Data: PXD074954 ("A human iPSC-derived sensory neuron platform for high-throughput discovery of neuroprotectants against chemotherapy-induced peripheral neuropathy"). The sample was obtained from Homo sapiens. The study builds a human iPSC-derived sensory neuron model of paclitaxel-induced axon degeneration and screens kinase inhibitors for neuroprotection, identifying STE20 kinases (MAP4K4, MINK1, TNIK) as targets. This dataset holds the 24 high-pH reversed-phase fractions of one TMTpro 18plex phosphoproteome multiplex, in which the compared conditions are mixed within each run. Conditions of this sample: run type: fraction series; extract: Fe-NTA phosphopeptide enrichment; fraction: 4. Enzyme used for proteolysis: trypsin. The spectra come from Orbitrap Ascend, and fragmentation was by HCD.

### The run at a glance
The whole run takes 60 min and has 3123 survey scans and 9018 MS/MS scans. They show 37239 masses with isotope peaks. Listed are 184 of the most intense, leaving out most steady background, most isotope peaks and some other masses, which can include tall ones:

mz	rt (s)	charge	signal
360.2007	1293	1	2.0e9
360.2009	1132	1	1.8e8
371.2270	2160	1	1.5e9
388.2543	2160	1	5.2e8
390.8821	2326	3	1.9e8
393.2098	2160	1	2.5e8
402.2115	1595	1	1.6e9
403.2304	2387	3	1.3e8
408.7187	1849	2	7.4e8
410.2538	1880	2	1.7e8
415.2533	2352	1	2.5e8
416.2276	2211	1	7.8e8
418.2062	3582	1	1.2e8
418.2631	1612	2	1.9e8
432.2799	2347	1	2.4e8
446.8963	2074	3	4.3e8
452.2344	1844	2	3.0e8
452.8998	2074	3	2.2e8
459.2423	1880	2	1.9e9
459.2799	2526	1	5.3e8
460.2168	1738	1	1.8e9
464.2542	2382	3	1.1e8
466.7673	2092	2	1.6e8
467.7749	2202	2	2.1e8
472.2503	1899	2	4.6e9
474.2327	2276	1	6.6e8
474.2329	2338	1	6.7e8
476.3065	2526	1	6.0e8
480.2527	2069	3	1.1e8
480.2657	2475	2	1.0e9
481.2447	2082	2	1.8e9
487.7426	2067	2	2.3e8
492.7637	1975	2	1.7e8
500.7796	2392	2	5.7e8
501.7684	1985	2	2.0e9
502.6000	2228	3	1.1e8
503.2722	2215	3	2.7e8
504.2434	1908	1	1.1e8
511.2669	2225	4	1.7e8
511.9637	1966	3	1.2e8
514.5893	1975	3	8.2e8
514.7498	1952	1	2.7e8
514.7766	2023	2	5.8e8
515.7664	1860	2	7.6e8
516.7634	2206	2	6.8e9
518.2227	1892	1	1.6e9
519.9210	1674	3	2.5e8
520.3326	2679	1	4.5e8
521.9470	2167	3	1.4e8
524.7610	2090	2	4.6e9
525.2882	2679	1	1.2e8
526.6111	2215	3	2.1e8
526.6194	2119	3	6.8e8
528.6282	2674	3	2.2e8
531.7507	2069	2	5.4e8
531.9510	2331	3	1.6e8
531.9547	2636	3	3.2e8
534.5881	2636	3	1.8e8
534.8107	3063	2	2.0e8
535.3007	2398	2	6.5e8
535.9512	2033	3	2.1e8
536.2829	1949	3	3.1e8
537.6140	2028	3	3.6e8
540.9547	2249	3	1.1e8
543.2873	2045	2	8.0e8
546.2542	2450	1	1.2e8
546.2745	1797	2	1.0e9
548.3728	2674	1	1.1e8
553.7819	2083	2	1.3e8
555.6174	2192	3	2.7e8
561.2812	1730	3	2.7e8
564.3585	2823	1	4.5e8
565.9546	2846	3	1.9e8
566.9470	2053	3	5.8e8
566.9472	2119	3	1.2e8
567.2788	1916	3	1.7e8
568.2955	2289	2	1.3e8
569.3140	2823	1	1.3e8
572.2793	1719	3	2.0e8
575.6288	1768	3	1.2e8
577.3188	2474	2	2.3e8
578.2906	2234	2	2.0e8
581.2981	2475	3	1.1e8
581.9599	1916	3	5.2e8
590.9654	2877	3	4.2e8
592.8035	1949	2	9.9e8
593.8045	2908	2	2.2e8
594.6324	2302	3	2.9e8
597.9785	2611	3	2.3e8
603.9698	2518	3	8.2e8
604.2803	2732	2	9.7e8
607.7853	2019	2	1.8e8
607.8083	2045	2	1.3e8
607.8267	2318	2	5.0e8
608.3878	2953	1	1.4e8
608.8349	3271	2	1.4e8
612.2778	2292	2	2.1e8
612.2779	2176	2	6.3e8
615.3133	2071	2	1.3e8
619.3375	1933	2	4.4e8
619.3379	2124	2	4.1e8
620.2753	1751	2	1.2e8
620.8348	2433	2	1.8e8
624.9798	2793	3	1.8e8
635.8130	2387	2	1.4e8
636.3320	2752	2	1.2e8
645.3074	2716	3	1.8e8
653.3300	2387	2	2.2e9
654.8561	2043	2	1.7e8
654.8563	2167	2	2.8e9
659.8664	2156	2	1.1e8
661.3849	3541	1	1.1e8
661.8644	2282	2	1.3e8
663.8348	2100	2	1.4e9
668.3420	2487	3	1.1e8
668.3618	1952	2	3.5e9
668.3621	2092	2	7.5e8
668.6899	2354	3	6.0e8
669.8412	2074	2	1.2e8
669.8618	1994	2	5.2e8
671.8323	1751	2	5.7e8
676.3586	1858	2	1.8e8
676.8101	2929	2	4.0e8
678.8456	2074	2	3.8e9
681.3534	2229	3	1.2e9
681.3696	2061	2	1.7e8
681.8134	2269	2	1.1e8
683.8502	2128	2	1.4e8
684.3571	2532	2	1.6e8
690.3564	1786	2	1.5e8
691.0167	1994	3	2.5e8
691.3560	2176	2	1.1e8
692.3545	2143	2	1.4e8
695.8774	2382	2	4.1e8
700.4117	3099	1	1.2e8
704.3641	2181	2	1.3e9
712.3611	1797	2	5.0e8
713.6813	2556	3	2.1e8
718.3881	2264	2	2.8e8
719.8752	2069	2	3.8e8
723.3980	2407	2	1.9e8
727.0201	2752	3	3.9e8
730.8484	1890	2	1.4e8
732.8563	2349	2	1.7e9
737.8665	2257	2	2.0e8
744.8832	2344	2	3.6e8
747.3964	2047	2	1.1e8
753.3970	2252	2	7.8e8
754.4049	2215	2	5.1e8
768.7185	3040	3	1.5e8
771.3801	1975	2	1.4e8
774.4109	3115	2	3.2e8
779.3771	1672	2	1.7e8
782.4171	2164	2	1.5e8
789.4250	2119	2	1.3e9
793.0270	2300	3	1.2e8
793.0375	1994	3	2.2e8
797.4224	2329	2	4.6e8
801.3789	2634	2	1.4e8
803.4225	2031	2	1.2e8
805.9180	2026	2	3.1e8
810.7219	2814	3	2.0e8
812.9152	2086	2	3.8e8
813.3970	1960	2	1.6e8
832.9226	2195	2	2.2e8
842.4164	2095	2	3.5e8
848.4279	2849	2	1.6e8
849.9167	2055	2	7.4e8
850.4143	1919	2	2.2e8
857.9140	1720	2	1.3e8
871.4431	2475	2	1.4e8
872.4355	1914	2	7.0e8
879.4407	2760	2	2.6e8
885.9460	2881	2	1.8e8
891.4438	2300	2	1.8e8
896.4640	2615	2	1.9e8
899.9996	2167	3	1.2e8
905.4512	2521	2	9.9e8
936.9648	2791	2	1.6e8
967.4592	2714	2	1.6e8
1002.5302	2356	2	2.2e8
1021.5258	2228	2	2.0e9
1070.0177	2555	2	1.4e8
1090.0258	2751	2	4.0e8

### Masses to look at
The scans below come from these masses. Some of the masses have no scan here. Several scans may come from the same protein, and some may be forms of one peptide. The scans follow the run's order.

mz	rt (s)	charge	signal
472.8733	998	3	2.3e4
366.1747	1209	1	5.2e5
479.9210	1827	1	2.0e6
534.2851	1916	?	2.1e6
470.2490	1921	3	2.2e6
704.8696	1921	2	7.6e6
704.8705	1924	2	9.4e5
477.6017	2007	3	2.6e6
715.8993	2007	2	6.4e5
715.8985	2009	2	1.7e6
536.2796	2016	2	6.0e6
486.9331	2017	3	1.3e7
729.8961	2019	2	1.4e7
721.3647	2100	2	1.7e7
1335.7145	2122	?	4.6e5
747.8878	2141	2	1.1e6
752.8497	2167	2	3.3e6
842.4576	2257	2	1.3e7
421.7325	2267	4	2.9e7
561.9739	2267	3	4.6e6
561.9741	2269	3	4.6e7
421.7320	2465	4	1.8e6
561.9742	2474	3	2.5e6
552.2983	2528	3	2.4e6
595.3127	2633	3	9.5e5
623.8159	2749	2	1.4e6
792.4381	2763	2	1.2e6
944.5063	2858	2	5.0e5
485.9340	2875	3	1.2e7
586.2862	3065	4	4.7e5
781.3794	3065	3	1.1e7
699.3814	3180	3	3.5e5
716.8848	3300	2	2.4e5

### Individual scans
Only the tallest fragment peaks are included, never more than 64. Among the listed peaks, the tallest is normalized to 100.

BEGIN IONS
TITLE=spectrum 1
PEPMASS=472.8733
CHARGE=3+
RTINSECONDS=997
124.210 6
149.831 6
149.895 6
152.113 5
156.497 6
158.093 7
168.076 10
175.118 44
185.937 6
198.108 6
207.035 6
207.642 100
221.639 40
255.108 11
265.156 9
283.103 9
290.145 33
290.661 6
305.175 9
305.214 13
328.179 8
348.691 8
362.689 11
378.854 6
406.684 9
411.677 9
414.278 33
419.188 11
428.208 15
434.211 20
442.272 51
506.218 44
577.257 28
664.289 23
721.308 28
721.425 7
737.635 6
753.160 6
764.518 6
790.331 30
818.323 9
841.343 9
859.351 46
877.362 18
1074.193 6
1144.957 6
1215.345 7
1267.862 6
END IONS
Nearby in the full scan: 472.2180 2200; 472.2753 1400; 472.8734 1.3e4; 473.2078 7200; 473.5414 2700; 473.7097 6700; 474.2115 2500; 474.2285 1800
Best hit: [TMTpro]-HSS[Phospho]GSASEDR
Estimated confidence: 98%
Protein: Small G protein signaling modulator 2 (SGSM2, O43147)
Peaks accounted for: 158.093 = y1-NH3+ | 175.118 = y1+ | 221.639 = b1++ | 265.156 = b2++ | 290.145 = y2+ | 305.214 = whole tag | 328.179 = b4-H3PO4++ | 411.677 = b5-H2O++ | 414.278 = a1+ | 419.188 = y3+ | 442.272 = b1+ | 506.218 = y4+ | 577.257 = y5+ | 664.289 = y6+ | 721.308 = y7+ | 790.331 = y8-H3PO4+ | 877.362 = y9-H3PO4+

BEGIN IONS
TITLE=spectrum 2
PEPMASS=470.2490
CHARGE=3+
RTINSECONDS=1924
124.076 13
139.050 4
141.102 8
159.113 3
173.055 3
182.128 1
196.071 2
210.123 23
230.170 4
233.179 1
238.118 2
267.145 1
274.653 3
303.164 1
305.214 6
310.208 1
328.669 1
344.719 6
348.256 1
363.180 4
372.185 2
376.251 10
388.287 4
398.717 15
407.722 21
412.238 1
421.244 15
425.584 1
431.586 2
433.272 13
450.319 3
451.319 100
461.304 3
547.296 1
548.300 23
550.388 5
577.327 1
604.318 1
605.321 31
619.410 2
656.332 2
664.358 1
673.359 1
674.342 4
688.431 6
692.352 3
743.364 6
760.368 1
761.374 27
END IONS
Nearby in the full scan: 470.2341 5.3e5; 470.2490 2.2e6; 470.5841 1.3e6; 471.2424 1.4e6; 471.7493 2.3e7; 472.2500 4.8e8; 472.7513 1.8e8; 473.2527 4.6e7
Best hit: [TMTpro]-AGDGSS[Phospho]VK[TMTpro]
Estimated confidence: 98%
Protein: ATPase family AAA domain-containing protein 2 (ATAD2, Q6PL18)
Peaks accounted for: 173.055 = internal-GD | 305.214 = whole tag | 310.208 = y3-H3PO4++ | 348.256 = a1+ | 376.251 = b1+ | 433.272 = b2+ | 451.319 = y1+ | 548.300 = b3+ | 550.388 = y2+ | 577.327 = a4+ | 605.321 = b4+ | 619.410 = y3-H3PO4+ | 664.358 = a5+ | 674.342 = b5-H2O+ | 692.352 = b5+ | 761.374 = b6-H3PO4+

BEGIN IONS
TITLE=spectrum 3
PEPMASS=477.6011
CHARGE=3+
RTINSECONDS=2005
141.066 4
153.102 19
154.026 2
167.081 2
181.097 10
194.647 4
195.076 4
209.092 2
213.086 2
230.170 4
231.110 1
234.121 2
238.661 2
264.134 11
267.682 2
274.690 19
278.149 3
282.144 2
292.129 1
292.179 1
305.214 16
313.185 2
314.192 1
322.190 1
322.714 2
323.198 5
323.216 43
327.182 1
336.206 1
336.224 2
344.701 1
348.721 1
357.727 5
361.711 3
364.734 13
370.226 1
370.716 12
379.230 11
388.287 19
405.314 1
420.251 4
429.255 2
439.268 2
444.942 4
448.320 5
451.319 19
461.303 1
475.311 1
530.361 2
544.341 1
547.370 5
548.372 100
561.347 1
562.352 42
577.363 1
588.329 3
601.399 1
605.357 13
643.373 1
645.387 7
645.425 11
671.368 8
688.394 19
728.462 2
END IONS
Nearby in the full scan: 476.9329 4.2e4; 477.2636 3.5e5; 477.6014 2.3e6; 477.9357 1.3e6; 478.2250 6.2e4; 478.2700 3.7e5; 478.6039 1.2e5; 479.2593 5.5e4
Best hit: [TMTpro]-APATS[Phospho]APK[TMTpro]
Estimated confidence: 90%
Protein: Nascent polypeptide-associated complex subunit alpha, muscle-specific form (NACA, E9PAV3)
Peaks accounted for: 274.690 = y2++ | 305.214 = whole tag | 444.942 = precursor-H3PO4+++ | 451.319 = y1+ | 530.361 = y2-H2O+ | 544.341 = b3+ | 548.372 = y2+ | 601.399 = y3-H2O+ | 645.387 = b4+

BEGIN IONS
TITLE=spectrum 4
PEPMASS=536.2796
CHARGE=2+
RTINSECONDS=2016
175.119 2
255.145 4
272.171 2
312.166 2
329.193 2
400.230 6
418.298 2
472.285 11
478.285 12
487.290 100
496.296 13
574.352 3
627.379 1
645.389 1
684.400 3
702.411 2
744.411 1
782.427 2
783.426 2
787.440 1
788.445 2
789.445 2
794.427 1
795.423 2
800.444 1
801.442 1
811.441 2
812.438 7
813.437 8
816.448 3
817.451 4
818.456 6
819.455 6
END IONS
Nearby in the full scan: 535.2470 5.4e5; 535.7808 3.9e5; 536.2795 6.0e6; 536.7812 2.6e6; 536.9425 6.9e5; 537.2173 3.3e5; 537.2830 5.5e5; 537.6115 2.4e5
Best hit: [TMTpro]-LSS[Phospho]AGPR
Estimated confidence: 60%
Other contenders: [TMTpro]-LS[Phospho]SAGPR (prob. 35%)
The doubt is over which residue is modified.
Protein: ATPase family AAA domain-containing protein 2 (ATAD2, Q6PL18)
Peaks accounted for (first sequence): 175.119 = y1+ | 255.145 = y2-NH3+ | 272.171 = y2+ | 312.166 = y3-NH3+ | 329.193 = y3+ | 400.230 = y4+ | 418.298 = b1+ | 487.290 = precursor-H3PO4++ | 574.352 = b3-H3PO4+ | 645.389 = b4-H3PO4+ | 702.411 = b5-H3PO4+

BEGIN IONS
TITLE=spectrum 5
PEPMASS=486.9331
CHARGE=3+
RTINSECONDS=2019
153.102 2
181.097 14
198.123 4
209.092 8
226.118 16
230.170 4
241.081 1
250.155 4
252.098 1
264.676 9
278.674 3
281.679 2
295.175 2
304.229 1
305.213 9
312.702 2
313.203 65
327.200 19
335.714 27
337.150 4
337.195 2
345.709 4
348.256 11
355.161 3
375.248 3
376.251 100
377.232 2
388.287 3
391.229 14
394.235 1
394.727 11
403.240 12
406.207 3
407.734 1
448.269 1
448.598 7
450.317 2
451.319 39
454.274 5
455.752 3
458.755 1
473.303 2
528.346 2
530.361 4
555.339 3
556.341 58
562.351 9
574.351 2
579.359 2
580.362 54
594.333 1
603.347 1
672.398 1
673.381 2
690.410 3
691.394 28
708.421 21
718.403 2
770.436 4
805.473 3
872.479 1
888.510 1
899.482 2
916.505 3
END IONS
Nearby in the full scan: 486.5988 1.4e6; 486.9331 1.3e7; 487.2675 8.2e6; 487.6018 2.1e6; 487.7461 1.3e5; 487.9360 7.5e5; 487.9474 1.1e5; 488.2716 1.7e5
Best hit: [TMTpro]-APT[Phospho]PQEK[TMTpro]
Estimated confidence: 99%
Protein: General transcription factor IIF subunit 1 (GTF2F1, P35269)
Peaks accounted for: 198.123 = internal-PQ-CO | 226.118 = internal-PQ | 281.679 = y2-H2O++ | 305.213 = whole tag | 337.150 = internal-PQE-H2O | 345.709 = y3-H2O++ | 348.256 = a1+ | 355.161 = internal-PQE | 376.251 = b1+ | 394.235 = y4-H2O++ | 394.727 = y4-NH3++ | 403.240 = y4++ | 451.319 = y1+ | 454.274 = precursor-H3PO4+++ | 473.303 = b2+ | 556.341 = b3-H3PO4+ | 562.351 = y2-H2O+ | 580.362 = y2+ | 690.410 = y3-H2O+ | 691.394 = y3-NH3+ | 708.421 = y3+ | 805.473 = y4+ | 888.510 = y5-H3PO4+

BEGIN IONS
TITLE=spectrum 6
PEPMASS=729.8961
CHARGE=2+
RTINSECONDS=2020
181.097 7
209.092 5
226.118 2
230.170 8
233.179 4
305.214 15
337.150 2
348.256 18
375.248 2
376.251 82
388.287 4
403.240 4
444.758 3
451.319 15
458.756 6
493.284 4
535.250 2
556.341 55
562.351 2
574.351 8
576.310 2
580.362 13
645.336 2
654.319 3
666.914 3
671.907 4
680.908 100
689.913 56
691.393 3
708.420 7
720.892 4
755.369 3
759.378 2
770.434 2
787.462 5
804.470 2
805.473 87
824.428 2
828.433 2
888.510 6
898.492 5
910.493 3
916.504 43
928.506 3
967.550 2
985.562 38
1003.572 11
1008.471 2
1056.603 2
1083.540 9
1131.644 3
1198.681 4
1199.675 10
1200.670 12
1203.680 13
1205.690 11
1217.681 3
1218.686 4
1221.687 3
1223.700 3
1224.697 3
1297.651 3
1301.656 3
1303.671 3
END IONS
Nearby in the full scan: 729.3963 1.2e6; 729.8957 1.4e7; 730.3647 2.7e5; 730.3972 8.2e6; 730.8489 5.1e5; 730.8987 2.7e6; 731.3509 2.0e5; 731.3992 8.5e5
The same neutral mass as scan 5, in a different charge state and at about the same time. Recurring here: that scan's b1+, y1+, y2+, y3+, y4+ and y4++.
Best hit: [TMTpro]-APT[Phospho]PQEK[TMTpro]
Estimated confidence: 99%
Protein: General transcription factor IIF subunit 1 (GTF2F1, P35269)
Peaks accounted for: 226.118 = internal-PQ | 305.214 = whole tag | 348.256 = a1+ | 376.251 = b1+ | 403.240 = y4++ | 444.758 = y5-H3PO4++ | 451.319 = y1+ | 493.284 = y6-H3PO4++ | 556.341 = b3-H3PO4+ | 562.351 = y2-H2O+ | 580.362 = y2+ | 654.319 = b3+ | 680.908 = precursor-H3PO4++ | 691.393 = y3-NH3+ | 708.420 = y3+ | 720.892 = precursor-H2O++ | 787.462 = y4-H2O+ | 805.473 = y4+ | 888.510 = y5-H3PO4+ | 910.493 = b6-H3PO4+ | 985.562 = y6-H3PO4+ | 1008.471 = b6+ | 1083.540 = y6+

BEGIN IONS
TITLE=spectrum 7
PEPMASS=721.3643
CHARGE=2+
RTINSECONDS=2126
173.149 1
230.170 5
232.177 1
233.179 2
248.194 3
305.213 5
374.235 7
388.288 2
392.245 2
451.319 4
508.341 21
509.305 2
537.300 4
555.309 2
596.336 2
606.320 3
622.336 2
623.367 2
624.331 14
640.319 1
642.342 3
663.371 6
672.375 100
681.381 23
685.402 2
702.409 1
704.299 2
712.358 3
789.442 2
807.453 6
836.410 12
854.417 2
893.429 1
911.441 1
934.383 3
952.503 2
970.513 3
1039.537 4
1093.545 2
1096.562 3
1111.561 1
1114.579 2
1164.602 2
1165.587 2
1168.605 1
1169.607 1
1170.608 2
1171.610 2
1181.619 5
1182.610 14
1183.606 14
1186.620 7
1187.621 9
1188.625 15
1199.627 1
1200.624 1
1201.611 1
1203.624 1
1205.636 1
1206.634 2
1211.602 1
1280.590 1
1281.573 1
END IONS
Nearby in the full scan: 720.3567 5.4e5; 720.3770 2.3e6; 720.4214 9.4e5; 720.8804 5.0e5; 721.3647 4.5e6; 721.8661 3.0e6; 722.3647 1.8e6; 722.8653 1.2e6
Best hit: [TMTpro]-SYS[Phospho]PDGK[TMTpro]
Estimated confidence: 55%
Other contenders: [TMTpro]-S[Phospho]YSPDGK[TMTpro] (prob. 45%)
The doubt is over which residue is modified.
Protein: Matrin-3 (MATR3, P43243)
Peaks accounted for (first sequence): 305.213 = whole tag | 392.245 = b1+ | 451.319 = y1+ | 508.341 = y2+ | 537.300 = b2-H2O+ | 555.309 = b2+ | 623.367 = y3+ | 624.331 = b3-H3PO4+ | 672.375 = precursor-H3PO4++ | 702.409 = y4-H2O+ | 704.299 = b3-H2O+ | 712.358 = precursor-H2O++ | 789.442 = y5-H3PO4+ | 836.410 = b5-H3PO4+ | 893.429 = b6-H3PO4+ | 934.383 = b5+ | 952.503 = y6-H3PO4+

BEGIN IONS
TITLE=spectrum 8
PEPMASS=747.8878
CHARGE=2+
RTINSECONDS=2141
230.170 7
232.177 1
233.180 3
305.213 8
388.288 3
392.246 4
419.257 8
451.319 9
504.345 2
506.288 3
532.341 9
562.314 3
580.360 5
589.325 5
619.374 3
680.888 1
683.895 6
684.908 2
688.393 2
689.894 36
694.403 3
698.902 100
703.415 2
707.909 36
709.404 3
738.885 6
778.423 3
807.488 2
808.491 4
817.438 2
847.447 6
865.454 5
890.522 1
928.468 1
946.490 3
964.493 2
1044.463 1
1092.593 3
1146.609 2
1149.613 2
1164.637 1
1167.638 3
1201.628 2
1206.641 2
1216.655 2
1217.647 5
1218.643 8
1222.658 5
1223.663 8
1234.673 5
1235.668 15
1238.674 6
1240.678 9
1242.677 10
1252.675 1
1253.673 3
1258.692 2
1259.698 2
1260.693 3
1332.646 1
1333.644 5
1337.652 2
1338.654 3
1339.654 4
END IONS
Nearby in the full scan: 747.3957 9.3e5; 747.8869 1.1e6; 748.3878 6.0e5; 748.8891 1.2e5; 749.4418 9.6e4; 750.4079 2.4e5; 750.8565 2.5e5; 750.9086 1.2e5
Best hit: [TMTpro]-NISS[Phospho]EEK[TMTpro]
Estimated confidence: 95%
Protein: Neural cell adhesion molecule 1 (NCAM1, P13591)
Peaks accounted for: 305.213 = whole tag | 419.257 = b1+ | 451.319 = y1+ | 504.345 = a2+ | 532.341 = b2+ | 580.360 = y2+ | 619.374 = b3+ | 688.393 = b4-H3PO4+ | 698.902 = precursor-H3PO4++ | 709.404 = y3+ | 738.885 = precursor-H2O++ | 778.423 = y4-H3PO4+ | 817.438 = b5-H3PO4+ | 865.454 = y5-H3PO4+ | 1044.463 = b6+

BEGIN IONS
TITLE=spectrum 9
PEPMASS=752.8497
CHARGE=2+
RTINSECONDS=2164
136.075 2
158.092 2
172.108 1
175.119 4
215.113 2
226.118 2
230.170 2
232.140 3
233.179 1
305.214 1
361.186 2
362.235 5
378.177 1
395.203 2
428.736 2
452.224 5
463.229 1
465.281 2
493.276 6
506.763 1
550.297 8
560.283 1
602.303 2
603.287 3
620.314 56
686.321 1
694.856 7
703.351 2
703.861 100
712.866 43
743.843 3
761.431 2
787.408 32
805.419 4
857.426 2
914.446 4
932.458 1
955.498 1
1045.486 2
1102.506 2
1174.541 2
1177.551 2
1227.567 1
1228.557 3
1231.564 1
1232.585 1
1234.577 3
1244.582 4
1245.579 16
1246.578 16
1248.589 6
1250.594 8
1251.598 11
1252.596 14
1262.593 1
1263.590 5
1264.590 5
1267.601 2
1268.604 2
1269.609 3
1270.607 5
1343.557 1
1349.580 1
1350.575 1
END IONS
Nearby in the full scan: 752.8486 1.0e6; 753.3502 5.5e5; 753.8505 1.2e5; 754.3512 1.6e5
Best hit: [TMTpro]-GMGPGT[Phospho]PAGYGR
Estimated confidence: 99%
Protein: Splicing factor, proline- and glutamine-rich (SFPQ, P23246)
Peaks accounted for: 136.075 = Imm-Y | 158.092 = y1-NH3+ | 175.119 = y1+ | 215.113 = y2-NH3+ | 226.118 = internal-PAG | 232.140 = y2+ | 305.214 = whole tag | 362.235 = b1+ | 378.177 = y3-NH3+ | 395.203 = y3+ | 452.224 = y4+ | 465.281 = a2+ | 493.276 = b2+ | 550.297 = b3+ | 603.287 = y6-NH3+ | 620.314 = y6+ | 703.351 = y7-H3PO4+ | 703.861 = precursor-H3PO4++ | 743.843 = precursor-H2O++ | 787.408 = b6-H3PO4+ | 857.426 = y9-H3PO4+ | 914.446 = y10-H3PO4+ | 955.498 = b8-H3PO4+ | 1045.486 = y11-H3PO4+

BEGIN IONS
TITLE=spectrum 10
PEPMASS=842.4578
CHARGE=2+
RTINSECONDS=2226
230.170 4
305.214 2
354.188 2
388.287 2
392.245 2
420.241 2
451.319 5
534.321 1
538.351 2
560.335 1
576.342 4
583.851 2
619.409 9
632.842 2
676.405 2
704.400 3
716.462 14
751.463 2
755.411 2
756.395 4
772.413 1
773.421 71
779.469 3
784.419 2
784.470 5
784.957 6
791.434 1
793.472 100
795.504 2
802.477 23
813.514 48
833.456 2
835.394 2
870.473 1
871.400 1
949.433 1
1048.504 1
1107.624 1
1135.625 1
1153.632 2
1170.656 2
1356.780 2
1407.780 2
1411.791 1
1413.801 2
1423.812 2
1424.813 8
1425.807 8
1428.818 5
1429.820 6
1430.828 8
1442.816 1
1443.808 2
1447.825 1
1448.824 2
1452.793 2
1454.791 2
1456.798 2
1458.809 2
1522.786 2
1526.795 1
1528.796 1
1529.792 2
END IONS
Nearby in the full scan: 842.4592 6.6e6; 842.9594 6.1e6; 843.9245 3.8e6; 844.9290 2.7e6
Best hit: [TMTpro]-DRQS[Phospho]PPPAK[TMTpro]
Estimated confidence: 99%
Protein: Zinc finger CCCH domain-containing protein 18 (ZC3H18, Q86VM9)
Peaks accounted for: 305.214 = whole tag | 392.245 = a1+ | 420.241 = b1+ | 451.319 = y1+ | 576.342 = b2+ | 583.851 = y8-H3PO4++ | 619.409 = y3+ | 632.842 = y8++ | 676.405 = a3+ | 704.400 = b3+ | 716.462 = y4+ | 773.421 = b4-H3PO4+ | 793.472 = precursor-H3PO4++ | 813.514 = y5+ | 833.456 = precursor-H2O++ | 870.473 = b5-H3PO4+ | 871.400 = b4+ | 1135.625 = b8-H3PO4+

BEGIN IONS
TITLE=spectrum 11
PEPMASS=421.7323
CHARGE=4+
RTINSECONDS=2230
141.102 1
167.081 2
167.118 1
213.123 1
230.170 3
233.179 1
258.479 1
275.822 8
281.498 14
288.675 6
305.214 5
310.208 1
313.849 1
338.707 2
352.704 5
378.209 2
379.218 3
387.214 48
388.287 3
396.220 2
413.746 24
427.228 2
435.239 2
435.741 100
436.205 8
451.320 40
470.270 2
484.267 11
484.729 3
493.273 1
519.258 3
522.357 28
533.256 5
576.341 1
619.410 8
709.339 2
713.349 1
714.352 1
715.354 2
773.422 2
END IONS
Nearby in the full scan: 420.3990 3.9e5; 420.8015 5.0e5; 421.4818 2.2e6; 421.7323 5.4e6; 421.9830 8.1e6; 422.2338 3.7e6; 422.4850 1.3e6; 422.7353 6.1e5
The same neutral mass as scan 10, at another charge and at about the same time. Shared peaks include that scan's b2+, y1+ and y3+.
Best hit: [TMTpro]-DRQS[Phospho]PPPAK[TMTpro]
Estimated confidence: 99%
Protein: Zinc finger CCCH domain-containing protein 18 (ZC3H18, Q86VM9)
Peaks accounted for: 288.675 = b2++ | 305.214 = whole tag | 310.208 = y3++ | 352.704 = b3++ | 387.214 = b4-H3PO4++ | 435.741 = b5-H3PO4++ | 436.205 = b4++ | 451.320 = y1+ | 484.267 = b6-H3PO4++ | 484.729 = b5++ | 522.357 = y2+ | 533.256 = b6++ | 576.341 = b2+ | 619.410 = y3+ | 773.422 = b4-H3PO4+

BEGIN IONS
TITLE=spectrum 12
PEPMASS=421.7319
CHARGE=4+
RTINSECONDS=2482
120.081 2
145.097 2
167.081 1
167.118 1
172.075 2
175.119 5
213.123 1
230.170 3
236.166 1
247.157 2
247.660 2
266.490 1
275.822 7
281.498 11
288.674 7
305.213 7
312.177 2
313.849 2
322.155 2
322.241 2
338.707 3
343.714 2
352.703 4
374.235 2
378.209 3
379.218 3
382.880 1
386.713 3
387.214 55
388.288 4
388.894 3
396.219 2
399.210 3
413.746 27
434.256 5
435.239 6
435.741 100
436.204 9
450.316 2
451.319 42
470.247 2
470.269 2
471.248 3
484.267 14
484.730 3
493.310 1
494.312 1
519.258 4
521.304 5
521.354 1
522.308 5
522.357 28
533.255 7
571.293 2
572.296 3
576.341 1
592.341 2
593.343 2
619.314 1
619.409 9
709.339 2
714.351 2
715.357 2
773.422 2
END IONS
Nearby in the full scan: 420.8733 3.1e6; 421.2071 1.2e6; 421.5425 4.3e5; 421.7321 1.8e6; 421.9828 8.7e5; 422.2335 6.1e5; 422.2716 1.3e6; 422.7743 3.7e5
Same precursor as scan 11, but 4 min later. Recurring here: that scan's b2++, b3++, b4++, b5++, b6++, y1+, y2+ and y3+.
Best hit: [TMTpro]-DRQS[Phospho]PPPAK[TMTpro]
Estimated confidence: 99%
Protein: Zinc finger CCCH domain-containing protein 18 (ZC3H18, Q86VM9)
Peaks accounted for: 288.674 = b2++ | 305.213 = whole tag | 352.703 = b3++ | 387.214 = b4-H3PO4++ | 435.741 = b5-H3PO4++ | 436.204 = b4++ | 451.319 = y1+ | 484.267 = b6-H3PO4++ | 484.730 = b5++ | 522.357 = y2+ | 533.255 = b6++ | 576.341 = b2+ | 619.409 = y3+ | 773.422 = b4-H3PO4+

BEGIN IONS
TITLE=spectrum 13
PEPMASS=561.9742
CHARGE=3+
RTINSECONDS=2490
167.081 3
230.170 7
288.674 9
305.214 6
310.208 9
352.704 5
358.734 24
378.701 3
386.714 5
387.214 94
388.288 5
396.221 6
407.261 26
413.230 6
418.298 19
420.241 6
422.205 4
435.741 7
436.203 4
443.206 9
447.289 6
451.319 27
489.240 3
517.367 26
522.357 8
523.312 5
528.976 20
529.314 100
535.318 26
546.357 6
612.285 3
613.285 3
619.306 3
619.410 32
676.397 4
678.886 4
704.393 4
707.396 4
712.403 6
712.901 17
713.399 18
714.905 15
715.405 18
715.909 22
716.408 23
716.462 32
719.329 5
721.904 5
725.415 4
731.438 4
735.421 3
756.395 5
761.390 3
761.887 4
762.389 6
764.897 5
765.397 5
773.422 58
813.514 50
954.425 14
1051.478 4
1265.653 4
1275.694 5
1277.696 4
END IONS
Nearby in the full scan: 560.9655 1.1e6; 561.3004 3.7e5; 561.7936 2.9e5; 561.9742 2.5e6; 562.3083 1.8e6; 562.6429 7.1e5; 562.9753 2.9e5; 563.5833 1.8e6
Same neutral mass as scan 10, in a different charge state, but 4 min later. Shared peaks include scan 10's b1+, y1+, y3+, y4+ and y5+.
Best hit: [TMTpro]-DRQS[Phospho]PPPAK[TMTpro]
Estimated confidence: 99%
Protein: Zinc finger CCCH domain-containing protein 18 (ZC3H18, Q86VM9)
Peaks accounted for: 288.674 = b2++ | 305.214 = whole tag | 310.208 = y3++ | 352.704 = b3++ | 358.734 = y4++ | 387.214 = b4-H3PO4++ | 407.261 = y5++ | 420.241 = b1+ | 435.741 = b5-H3PO4++ | 436.203 = b4++ | 451.319 = y1+ | 522.357 = y2+ | 529.314 = precursor-H3PO4+++ | 619.410 = y3+ | 716.462 = y4+ | 773.422 = b4-H3PO4+ | 813.514 = y5+

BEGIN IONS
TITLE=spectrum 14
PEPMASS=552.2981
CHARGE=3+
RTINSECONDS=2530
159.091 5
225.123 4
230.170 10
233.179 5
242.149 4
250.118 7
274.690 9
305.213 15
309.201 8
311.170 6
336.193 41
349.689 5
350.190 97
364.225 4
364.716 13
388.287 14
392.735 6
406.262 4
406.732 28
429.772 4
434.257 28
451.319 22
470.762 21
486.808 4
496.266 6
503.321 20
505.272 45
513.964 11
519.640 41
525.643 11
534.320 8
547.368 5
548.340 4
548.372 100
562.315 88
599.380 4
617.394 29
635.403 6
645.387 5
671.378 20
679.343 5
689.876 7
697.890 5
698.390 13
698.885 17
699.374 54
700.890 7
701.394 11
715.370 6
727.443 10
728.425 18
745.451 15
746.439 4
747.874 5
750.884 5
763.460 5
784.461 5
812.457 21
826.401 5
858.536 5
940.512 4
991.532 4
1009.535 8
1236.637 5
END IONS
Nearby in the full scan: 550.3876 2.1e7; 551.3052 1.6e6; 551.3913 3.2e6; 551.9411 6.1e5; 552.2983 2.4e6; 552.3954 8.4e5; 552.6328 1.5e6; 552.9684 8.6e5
Best hit: [TMTpro]-EQHLQS[Phospho]PK[TMTpro]
Estimated confidence: 99%
Protein: Semaphorin-4A (SEMA4A, Q9H3S1)
Peaks accounted for: 242.149 = internal-LQ | 274.690 = y2++ | 305.213 = whole tag | 309.201 = y3-H3PO4++ | 350.190 = b3++ | 406.262 = a1+ | 406.732 = b4++ | 429.772 = y5-H3PO4++ | 434.257 = b1+ | 451.319 = y1+ | 470.762 = b5++ | 505.272 = b6-H3PO4++ | 519.640 = precursor-H3PO4+++ | 534.320 = a2+ | 548.372 = y2+ | 562.315 = b2+ | 617.394 = y3-H3PO4+ | 671.378 = a3+ | 699.374 = b3+ | 715.370 = y3+ | 745.451 = y4-H3PO4+ | 784.461 = a4+ | 812.457 = b4+ | 826.401 = y4-NH3+ | 858.536 = y5-H3PO4+ | 940.512 = b5+ | 1009.535 = b6-H3PO4+

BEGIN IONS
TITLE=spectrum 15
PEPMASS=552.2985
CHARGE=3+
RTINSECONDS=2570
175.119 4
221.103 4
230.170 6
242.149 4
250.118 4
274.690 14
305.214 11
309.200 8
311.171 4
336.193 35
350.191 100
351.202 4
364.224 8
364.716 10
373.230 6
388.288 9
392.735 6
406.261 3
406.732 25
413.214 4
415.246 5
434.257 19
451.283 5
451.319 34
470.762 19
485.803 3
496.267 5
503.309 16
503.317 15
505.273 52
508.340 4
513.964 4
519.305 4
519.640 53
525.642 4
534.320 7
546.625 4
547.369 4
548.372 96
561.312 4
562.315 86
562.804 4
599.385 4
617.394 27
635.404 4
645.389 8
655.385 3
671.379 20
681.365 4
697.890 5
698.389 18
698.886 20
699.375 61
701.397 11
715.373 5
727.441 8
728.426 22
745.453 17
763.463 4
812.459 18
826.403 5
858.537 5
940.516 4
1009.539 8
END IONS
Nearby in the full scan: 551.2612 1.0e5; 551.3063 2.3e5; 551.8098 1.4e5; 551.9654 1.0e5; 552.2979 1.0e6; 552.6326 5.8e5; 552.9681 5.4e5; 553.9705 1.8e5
Same precursor as scan 14. The peaks in common include scan 14's b4+, b4++, b5+, b5++, y1+, y2+, y2++ and y3+.
Best hit: [TMTpro]-EQHLQS[Phospho]PK[TMTpro]
Estimated confidence: 99%
Protein: Semaphorin-4A (SEMA4A, Q9H3S1)
Peaks accounted for: 242.149 = internal-LQ | 274.690 = y2++ | 305.214 = whole tag | 309.200 = y3-H3PO4++ | 350.191 = b3++ | 373.230 = y4-H3PO4++ | 406.261 = a1+ | 406.732 = b4++ | 413.214 = y4-H2O++ | 434.257 = b1+ | 451.319 = y1+ | 470.762 = b5++ | 505.273 = b6-H3PO4++ | 519.640 = precursor-H3PO4+++ | 534.320 = a2+ | 546.625 = precursor-NH3+++ | 548.372 = y2+ | 562.315 = b2+ | 617.394 = y3-H3PO4+ | 671.379 = a3+ | 681.365 = b3-H2O+ | 699.375 = b3+ | 715.373 = y3+ | 745.453 = y4-H3PO4+ | 812.459 = b4+ | 826.403 = y4-NH3+ | 858.537 = y5-H3PO4+ | 940.516 = b5+ | 1009.539 = b6-H3PO4+

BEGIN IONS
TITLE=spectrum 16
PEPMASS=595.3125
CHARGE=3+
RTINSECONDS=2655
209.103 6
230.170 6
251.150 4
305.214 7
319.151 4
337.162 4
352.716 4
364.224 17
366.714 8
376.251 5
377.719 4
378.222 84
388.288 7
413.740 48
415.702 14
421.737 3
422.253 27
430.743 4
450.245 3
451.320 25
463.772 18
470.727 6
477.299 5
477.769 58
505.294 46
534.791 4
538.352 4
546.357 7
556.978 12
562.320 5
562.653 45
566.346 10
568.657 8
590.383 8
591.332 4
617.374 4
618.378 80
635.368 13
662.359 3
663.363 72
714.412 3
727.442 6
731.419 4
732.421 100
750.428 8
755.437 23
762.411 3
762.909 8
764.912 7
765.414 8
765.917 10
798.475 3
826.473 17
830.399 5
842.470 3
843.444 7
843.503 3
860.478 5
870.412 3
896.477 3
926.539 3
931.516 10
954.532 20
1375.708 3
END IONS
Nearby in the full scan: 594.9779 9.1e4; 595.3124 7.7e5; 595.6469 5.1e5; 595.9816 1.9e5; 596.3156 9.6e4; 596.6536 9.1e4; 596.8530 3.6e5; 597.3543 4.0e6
Best hit: [TMTpro]-AEIHAQPS[Phospho]DK[TMTpro]
Estimated confidence: 99%
Protein: Isoform Alpha-6X1A of Integrin alpha-6 (ITGA6, P23229-2) (or a close relative)
Peaks accounted for: 209.103 = internal-HA | 251.150 = internal-IH | 305.214 = whole tag | 337.162 = internal-HAQ | 366.714 = y4-H3PO4++ | 376.251 = b1+ | 378.222 = b4++ | 413.740 = b5++ | 415.702 = y4++ | 430.743 = y5-H3PO4++ | 450.245 = internal-IHAQ | 451.320 = y1+ | 470.727 = y5-H2O++ | 477.299 = a2+ | 477.769 = b6++ | 505.294 = b2+ | 534.791 = y7-H3PO4++ | 562.653 = precursor-H3PO4+++ | 566.346 = y2+ | 590.383 = a3+ | 591.332 = y8-H3PO4++ | 618.378 = b3+ | 635.368 = y3-H3PO4+ | 727.442 = a4+ | 732.421 = y4-H3PO4+ | 755.437 = b4+ | 798.475 = a5+ | 826.473 = b5+ | 830.399 = y4+ | 860.478 = y5-H3PO4+ | 926.539 = a6+ | 931.516 = y6-H3PO4+ | 954.532 = b6+

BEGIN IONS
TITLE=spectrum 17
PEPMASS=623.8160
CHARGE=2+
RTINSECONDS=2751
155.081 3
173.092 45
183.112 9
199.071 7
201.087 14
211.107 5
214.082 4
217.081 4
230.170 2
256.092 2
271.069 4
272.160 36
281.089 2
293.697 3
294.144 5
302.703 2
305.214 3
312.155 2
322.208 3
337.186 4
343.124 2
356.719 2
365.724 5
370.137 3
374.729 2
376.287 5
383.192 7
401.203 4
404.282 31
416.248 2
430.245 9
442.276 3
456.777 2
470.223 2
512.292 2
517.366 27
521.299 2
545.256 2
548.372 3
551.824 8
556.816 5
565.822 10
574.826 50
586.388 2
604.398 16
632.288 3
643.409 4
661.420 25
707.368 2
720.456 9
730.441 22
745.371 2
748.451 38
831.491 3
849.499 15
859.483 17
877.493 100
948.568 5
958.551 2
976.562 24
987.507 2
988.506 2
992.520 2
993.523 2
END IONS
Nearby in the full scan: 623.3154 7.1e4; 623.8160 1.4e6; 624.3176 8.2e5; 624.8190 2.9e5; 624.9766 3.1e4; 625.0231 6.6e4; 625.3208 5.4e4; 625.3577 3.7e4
Best hit: [TMTpro]-VLSGSEVT[Phospho]A
Estimated confidence: 99%
Protein: Large neutral amino acids transporter small subunit 3 (SLC43A1, O75387)
Peaks accounted for: 173.092 = y2-H3PO4+ | 199.071 = internal-SE-H2O | 217.081 = internal-SE | 271.069 = y2+ | 272.160 = y3-H3PO4+ | 281.089 = internal-VT[Phospho] | 305.214 = whole tag | 370.137 = y3+ | 376.287 = a1+ | 401.203 = y4-H3PO4+ | 404.282 = b1+ | 517.366 = b2+ | 545.256 = y6-H3PO4+ | 574.826 = precursor-H3PO4++ | 586.388 = b3-H2O+ | 604.398 = b3+ | 632.288 = y7-H3PO4+ | 643.409 = b4-H2O+ | 661.420 = b4+ | 720.456 = a5+ | 730.441 = b5-H2O+ | 745.371 = y8-H3PO4+ | 748.451 = b5+ | 849.499 = a6+ | 859.483 = b6-H2O+ | 877.493 = b6+ | 948.568 = a7+ | 958.551 = b7-H2O+ | 976.562 = b7+

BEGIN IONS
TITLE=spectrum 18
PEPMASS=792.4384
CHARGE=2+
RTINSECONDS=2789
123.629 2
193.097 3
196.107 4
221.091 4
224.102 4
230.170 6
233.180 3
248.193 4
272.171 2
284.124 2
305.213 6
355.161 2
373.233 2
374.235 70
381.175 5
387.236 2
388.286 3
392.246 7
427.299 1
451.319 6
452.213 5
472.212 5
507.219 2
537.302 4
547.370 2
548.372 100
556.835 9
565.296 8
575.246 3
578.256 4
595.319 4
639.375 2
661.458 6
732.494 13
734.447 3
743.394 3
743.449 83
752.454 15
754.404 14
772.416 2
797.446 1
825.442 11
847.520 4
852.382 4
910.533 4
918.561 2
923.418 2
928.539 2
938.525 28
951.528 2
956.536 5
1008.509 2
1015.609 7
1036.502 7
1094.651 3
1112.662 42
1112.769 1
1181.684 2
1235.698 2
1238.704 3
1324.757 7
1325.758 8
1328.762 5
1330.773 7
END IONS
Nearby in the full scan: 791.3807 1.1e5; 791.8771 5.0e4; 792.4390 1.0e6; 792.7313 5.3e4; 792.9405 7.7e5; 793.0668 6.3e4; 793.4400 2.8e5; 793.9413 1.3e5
Best hit: [TMTpro]-S[Phospho]PPADAIPK[TMTpro]
Estimated confidence: 99%
Protein: Regulator of chromosome condensation (RCC1, P18754)
Peaks accounted for: 284.124 = internal-PAD | 305.213 = whole tag | 355.161 = internal-PADA | 381.175 = internal-PPAD | 451.319 = y1+ | 452.213 = internal-PPADA | 472.212 = b1+ | 548.372 = y2+ | 556.835 = y8++ | 565.296 = internal-PPADAI | 639.375 = b4-H3PO4+ | 661.458 = y3+ | 732.494 = y4+ | 743.449 = precursor-H3PO4++ | 754.404 = b5-H3PO4+ | 825.442 = b6-H3PO4+ | 847.520 = y5+ | 852.382 = b5+ | 918.561 = y6+ | 923.418 = b6+ | 938.525 = b7-H3PO4+ | 1008.509 = a7+ | 1015.609 = y7+ | 1036.502 = b7+ | 1094.651 = y8-H2O+ | 1112.662 = y8+

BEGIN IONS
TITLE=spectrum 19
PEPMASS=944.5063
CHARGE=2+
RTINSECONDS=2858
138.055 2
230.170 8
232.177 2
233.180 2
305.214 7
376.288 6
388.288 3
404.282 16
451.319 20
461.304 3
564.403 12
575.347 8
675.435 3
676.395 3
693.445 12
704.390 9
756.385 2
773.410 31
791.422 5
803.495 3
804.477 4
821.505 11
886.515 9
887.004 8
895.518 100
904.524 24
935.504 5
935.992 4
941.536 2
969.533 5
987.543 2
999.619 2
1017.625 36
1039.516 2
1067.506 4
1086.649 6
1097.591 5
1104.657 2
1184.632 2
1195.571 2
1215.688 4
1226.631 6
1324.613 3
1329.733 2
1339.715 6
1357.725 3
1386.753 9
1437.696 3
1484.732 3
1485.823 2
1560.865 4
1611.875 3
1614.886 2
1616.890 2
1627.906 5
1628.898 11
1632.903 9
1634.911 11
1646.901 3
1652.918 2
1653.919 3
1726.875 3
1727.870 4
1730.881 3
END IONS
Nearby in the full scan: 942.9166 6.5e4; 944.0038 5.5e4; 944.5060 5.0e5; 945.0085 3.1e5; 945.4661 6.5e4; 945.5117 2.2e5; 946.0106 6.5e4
Best hit: [TMTpro]-VGNES[Phospho]PVQELK[TMTpro]
Estimated confidence: 99%
Protein: WD repeat-containing protein 44 (WDR44, Q5JSH3)
Peaks accounted for: 305.214 = whole tag | 376.288 = a1+ | 404.282 = b1+ | 451.319 = y1+ | 461.304 = b2+ | 564.403 = y2+ | 575.347 = b3+ | 675.435 = y3-H2O+ | 676.395 = a4+ | 693.445 = y3+ | 704.390 = b4+ | 773.410 = b5-H3PO4+ | 803.495 = y4-H2O+ | 804.477 = y4-NH3+ | 821.505 = y4+ | 895.518 = precursor-H3PO4++ | 935.504 = precursor-H2O++ | 935.992 = precursor-NH3++ | 969.533 = b7-H3PO4+ | 999.619 = y6-H2O+ | 1017.625 = y6+ | 1039.516 = a7+ | 1067.506 = b7+ | 1086.649 = y7-H3PO4+ | 1097.591 = b8-H3PO4+ | 1184.632 = y7+ | 1195.571 = b8+ | 1215.688 = y8-H3PO4+ | 1226.631 = b9-H3PO4+ | 1324.613 = b9+ | 1329.733 = y9-H3PO4+ | 1339.715 = b10-H3PO4+ | 1386.753 = y10-H3PO4+ | 1437.696 = b10+ | 1484.732 = y10+

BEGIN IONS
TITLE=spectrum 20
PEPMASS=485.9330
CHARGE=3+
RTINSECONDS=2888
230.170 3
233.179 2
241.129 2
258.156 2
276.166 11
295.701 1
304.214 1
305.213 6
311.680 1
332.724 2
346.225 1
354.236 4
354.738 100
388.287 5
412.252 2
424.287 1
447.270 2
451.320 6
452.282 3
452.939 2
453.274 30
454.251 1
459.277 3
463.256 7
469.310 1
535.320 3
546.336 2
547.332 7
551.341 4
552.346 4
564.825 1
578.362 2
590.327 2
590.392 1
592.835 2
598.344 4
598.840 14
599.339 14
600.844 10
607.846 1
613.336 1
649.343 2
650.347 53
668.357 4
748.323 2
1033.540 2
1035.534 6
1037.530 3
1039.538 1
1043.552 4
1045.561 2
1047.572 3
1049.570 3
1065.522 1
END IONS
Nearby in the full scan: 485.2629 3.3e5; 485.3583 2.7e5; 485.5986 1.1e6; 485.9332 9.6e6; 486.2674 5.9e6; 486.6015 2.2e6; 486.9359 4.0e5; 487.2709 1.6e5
Best hit: no reliable match

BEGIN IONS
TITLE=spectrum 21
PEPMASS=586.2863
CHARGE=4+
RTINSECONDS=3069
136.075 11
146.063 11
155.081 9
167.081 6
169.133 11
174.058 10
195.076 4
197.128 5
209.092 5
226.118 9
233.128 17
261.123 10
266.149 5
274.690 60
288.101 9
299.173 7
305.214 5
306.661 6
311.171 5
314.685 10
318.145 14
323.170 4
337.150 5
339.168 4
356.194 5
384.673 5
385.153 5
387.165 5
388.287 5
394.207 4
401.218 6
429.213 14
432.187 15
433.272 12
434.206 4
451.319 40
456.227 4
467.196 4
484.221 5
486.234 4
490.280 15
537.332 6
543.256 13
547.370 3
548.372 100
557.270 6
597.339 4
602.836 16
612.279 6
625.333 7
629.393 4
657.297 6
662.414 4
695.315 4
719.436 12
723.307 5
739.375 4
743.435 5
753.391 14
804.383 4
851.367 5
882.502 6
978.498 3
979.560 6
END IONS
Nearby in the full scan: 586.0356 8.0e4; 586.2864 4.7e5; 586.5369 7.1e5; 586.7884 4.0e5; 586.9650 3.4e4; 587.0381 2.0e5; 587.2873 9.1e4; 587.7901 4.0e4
Best hit: [Acetyl]-MNPVYS[Phospho]PVQPGAPYGNPK[TMTpro]
Estimated confidence: 95%
Other contenders: [Acetyl]-MNPVY[Phospho]SPVQPGAPYGNPK[TMTpro] (prob. 5%)
The doubt is over which residue is modified.
Protein: Protein FAM168A (FAM168A, Q92567)
Peaks accounted for (first sequence): 136.075 = Imm-Y | 146.063 = a1+ | 155.081 = internal-PG | 169.133 = internal-PV-CO | 174.058 = b1+ | 197.128 = internal-PV | 226.118 = internal-QP | 233.128 = internal-PY-CO | 261.123 = internal-PY | 274.690 = y2++ | 288.101 = b2+ | 305.214 = whole tag | 311.171 = internal-NPV | 318.145 = internal-PYG | 323.170 = internal-PGAP | 385.153 = b3+ | 432.187 = internal-PYGN | 451.319 = y1+ | 456.227 = a4+ | 467.196 = b4-NH3+ | 484.221 = b4+ | 486.234 = internal-PGAPY | 490.280 = y6++ | 543.256 = internal-PGAPYG | 548.372 = y2+ | 602.836 = y9++ | 662.414 = y3+ | 719.436 = y4+ | 723.307 = internal-PVYS[Phospho]PV | 882.502 = y5+ | 979.560 = y6+

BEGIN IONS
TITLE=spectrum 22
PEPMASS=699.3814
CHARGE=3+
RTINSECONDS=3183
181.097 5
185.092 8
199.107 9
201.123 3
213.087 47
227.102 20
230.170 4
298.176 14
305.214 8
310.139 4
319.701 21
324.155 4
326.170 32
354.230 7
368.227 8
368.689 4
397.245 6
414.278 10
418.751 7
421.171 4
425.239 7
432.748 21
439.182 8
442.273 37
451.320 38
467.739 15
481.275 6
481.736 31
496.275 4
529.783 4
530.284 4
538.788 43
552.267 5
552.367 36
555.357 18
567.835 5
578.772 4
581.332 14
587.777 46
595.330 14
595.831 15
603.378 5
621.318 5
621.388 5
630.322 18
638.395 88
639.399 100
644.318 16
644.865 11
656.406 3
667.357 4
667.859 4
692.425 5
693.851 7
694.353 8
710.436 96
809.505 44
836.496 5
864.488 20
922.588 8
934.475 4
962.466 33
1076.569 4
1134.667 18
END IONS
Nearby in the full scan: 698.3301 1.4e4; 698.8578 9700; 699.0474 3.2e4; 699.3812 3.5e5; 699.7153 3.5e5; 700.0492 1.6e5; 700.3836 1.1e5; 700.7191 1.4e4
Best hit: [TMTpro]-HLT[Phospho]PEPDIVASTK[TMTpro]
Estimated confidence: 99%
Protein: WD repeat-containing protein 44 (WDR44, Q5JSH3)
Peaks accounted for: 185.092 = internal-PD-CO | 199.107 = internal-PE-CO | 213.087 = internal-PD | 227.102 = internal-PE | 305.214 = whole tag | 319.701 = b3-H3PO4++ | 324.155 = internal-PEP | 326.170 = internal-PDI | 368.227 = b4-H3PO4++ | 368.689 = b3++ | 414.278 = a1+ | 425.239 = internal-PDIV | 432.748 = b5-H3PO4++ | 439.182 = internal-PEPD | 442.273 = b1+ | 451.320 = y1+ | 481.275 = b6-H3PO4++ | 481.736 = b5++ | 496.275 = internal-PDIVA | 538.788 = b7-H3PO4++ | 552.267 = internal-PEPDI | 552.367 = y2+ | 555.357 = b2+ | 567.835 = y8++ | 578.772 = b7-H2O++ | 587.777 = b7++ | 595.330 = b8-H3PO4++ | 595.831 = b8-H3PO4++ 13C | 621.388 = y3-H2O+ | 638.395 = b3-H3PO4+ | 639.399 = y3+ | 644.318 = b8++ | 644.865 = b9-H3PO4++ | 692.425 = y4-H2O+ | 693.851 = b9++ | 694.353 = b9++ 13C | 710.436 = y4+ | 809.505 = y5+ | 864.488 = b5-H3PO4+ | 922.588 = y6+ | 934.475 = a5+ | 962.466 = b5+ | 1076.569 = b7-H3PO4+ | 1134.667 = y8+

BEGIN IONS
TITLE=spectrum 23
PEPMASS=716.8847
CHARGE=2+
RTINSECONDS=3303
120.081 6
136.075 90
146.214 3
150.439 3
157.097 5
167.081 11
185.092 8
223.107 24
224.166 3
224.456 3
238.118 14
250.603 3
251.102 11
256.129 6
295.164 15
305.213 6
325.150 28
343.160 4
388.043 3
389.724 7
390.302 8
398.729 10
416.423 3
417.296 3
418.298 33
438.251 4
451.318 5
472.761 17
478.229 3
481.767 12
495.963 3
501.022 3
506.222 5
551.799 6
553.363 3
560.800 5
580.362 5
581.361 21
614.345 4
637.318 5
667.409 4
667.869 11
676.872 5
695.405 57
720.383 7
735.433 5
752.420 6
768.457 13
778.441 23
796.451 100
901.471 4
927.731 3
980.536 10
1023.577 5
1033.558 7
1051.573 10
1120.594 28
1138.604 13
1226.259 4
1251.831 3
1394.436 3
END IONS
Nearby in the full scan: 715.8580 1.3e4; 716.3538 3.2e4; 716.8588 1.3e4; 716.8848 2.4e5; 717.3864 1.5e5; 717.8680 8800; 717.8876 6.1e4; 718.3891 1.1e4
Best hit: [TMTpro]-IYNTPSASYL
Estimated confidence: 99%
Protein: Neural cell adhesion molecule 1 (NCAM1, P13591)
Peaks accounted for: 136.075 = Imm-Y | 157.097 = internal-PS-CO | 167.081 = internal-PS-H2O | 185.092 = internal-PS | 223.107 = internal-SY-CO | 238.118 = internal-PSA-H2O | 251.102 = internal-SY | 256.129 = internal-PSA | 295.164 = y2+ | 305.213 = whole tag | 343.160 = internal-PSAS | 390.302 = a1+ | 418.298 = b1+ | 506.222 = internal-PSASY | 553.363 = a2+ | 581.361 = b2+ | 637.318 = y6+ | 667.409 = a3+ | 695.405 = b3+ | 768.457 = a4+ | 778.441 = b4-H2O+ | 796.451 = b4+ | 980.536 = b6+ | 1023.577 = a7+ | 1033.558 = b7-H2O+ | 1051.573 = b7+ | 1120.594 = b8-H2O+ | 1138.604 = b8+

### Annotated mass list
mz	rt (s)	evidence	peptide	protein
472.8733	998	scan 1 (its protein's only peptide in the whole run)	[TMTpro]-HSS[Phospho]GSASEDR	SGSM2 (rests on one peptide)
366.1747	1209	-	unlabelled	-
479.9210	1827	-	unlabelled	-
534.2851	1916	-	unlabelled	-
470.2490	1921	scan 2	[TMTpro]-AGDGSS[Phospho]VK[TMTpro]	ATAD2
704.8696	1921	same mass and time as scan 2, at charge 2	[TMTpro]-AGDGSS[Phospho]VK[TMTpro]	ATAD2
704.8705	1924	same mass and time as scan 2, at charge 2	[TMTpro]-AGDGSS[Phospho]VK[TMTpro]	ATAD2
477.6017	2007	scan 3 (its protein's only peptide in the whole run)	[TMTpro]-APATS[Phospho]APK[TMTpro]	NACA (rests on one peptide)
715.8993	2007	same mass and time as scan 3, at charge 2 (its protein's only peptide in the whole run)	[TMTpro]-APATS[Phospho]APK[TMTpro]	NACA (rests on one peptide)
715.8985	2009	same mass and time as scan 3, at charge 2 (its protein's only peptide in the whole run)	[TMTpro]-APATS[Phospho]APK[TMTpro]	NACA (rests on one peptide)
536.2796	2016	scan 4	[TMTpro]-LSS[Phospho]AGPR (site uncertain)	ATAD2
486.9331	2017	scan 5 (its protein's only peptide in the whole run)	[TMTpro]-APT[Phospho]PQEK[TMTpro]	GTF2F1 (rests on one peptide)
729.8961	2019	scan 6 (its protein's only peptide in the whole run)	[TMTpro]-APT[Phospho]PQEK[TMTpro]	GTF2F1 (rests on one peptide)
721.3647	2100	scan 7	[TMTpro]-SYS[Phospho]PDGK[TMTpro] (site uncertain)	MATR3
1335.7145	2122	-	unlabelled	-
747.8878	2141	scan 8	[TMTpro]-NISS[Phospho]EEK[TMTpro]	NCAM1
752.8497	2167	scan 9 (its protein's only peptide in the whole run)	[TMTpro]-GMGPGT[Phospho]PAGYGR	SFPQ (rests on one peptide)
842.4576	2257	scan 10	[TMTpro]-DRQS[Phospho]PPPAK[TMTpro]	ZC3H18
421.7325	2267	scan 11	[TMTpro]-DRQS[Phospho]PPPAK[TMTpro]	ZC3H18
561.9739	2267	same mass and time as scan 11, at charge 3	[TMTpro]-DRQS[Phospho]PPPAK[TMTpro]	ZC3H18
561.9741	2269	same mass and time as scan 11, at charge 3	[TMTpro]-DRQS[Phospho]PPPAK[TMTpro]	ZC3H18
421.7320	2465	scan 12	[TMTpro]-DRQS[Phospho]PPPAK[TMTpro]	ZC3H18
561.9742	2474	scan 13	[TMTpro]-DRQS[Phospho]PPPAK[TMTpro]	ZC3H18
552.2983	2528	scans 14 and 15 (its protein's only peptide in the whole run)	[TMTpro]-EQHLQS[Phospho]PK[TMTpro]	SEMA4A (rests on one peptide)
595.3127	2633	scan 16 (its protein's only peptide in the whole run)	[TMTpro]-AEIHAQPS[Phospho]DK[TMTpro]	ITGA6 (or a close relative) (rests on one peptide)
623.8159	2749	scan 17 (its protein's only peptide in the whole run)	[TMTpro]-VLSGSEVT[Phospho]A	SLC43A1 (rests on one peptide)
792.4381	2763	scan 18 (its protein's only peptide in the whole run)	[TMTpro]-S[Phospho]PPADAIPK[TMTpro]	RCC1 (rests on one peptide)
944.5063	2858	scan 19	[TMTpro]-VGNES[Phospho]PVQELK[TMTpro]	WDR44
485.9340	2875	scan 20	unlabelled	-
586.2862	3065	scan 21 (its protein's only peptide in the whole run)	[Acetyl]-MNPVYS[Phospho]PVQPGAPYGNPK[TMTpro] (site uncertain)	FAM168A (rests on one peptide)
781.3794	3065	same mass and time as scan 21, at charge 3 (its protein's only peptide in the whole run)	[Acetyl]-MNPVYS[Phospho]PVQPGAPYGNPK[TMTpro] (site uncertain)	FAM168A (rests on one peptide)
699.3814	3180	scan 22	[TMTpro]-HLT[Phospho]PEPDIVASTK[TMTpro]	WDR44
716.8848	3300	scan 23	[TMTpro]-IYNTPSASYL	NCAM1

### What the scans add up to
- Scans 2 and 4: 2 peptides of ATPase family AAA domain-containing protein 2 (ATAD2, Q6PL18). These scans cover residues 56-63 and 335-341 of its 1390 residues.
- Scans 8 and 23: 2 peptides of Neural cell adhesion molecule 1 (NCAM1, P13591). These scans cover residues 347-353 and 465-474 of its 858 residues.
- Scans 19 and 22: 2 peptides of WD repeat-containing protein 44 (WDR44, Q5JSH3). These scans cover residues 46-56 and 217-229 of its 913 residues.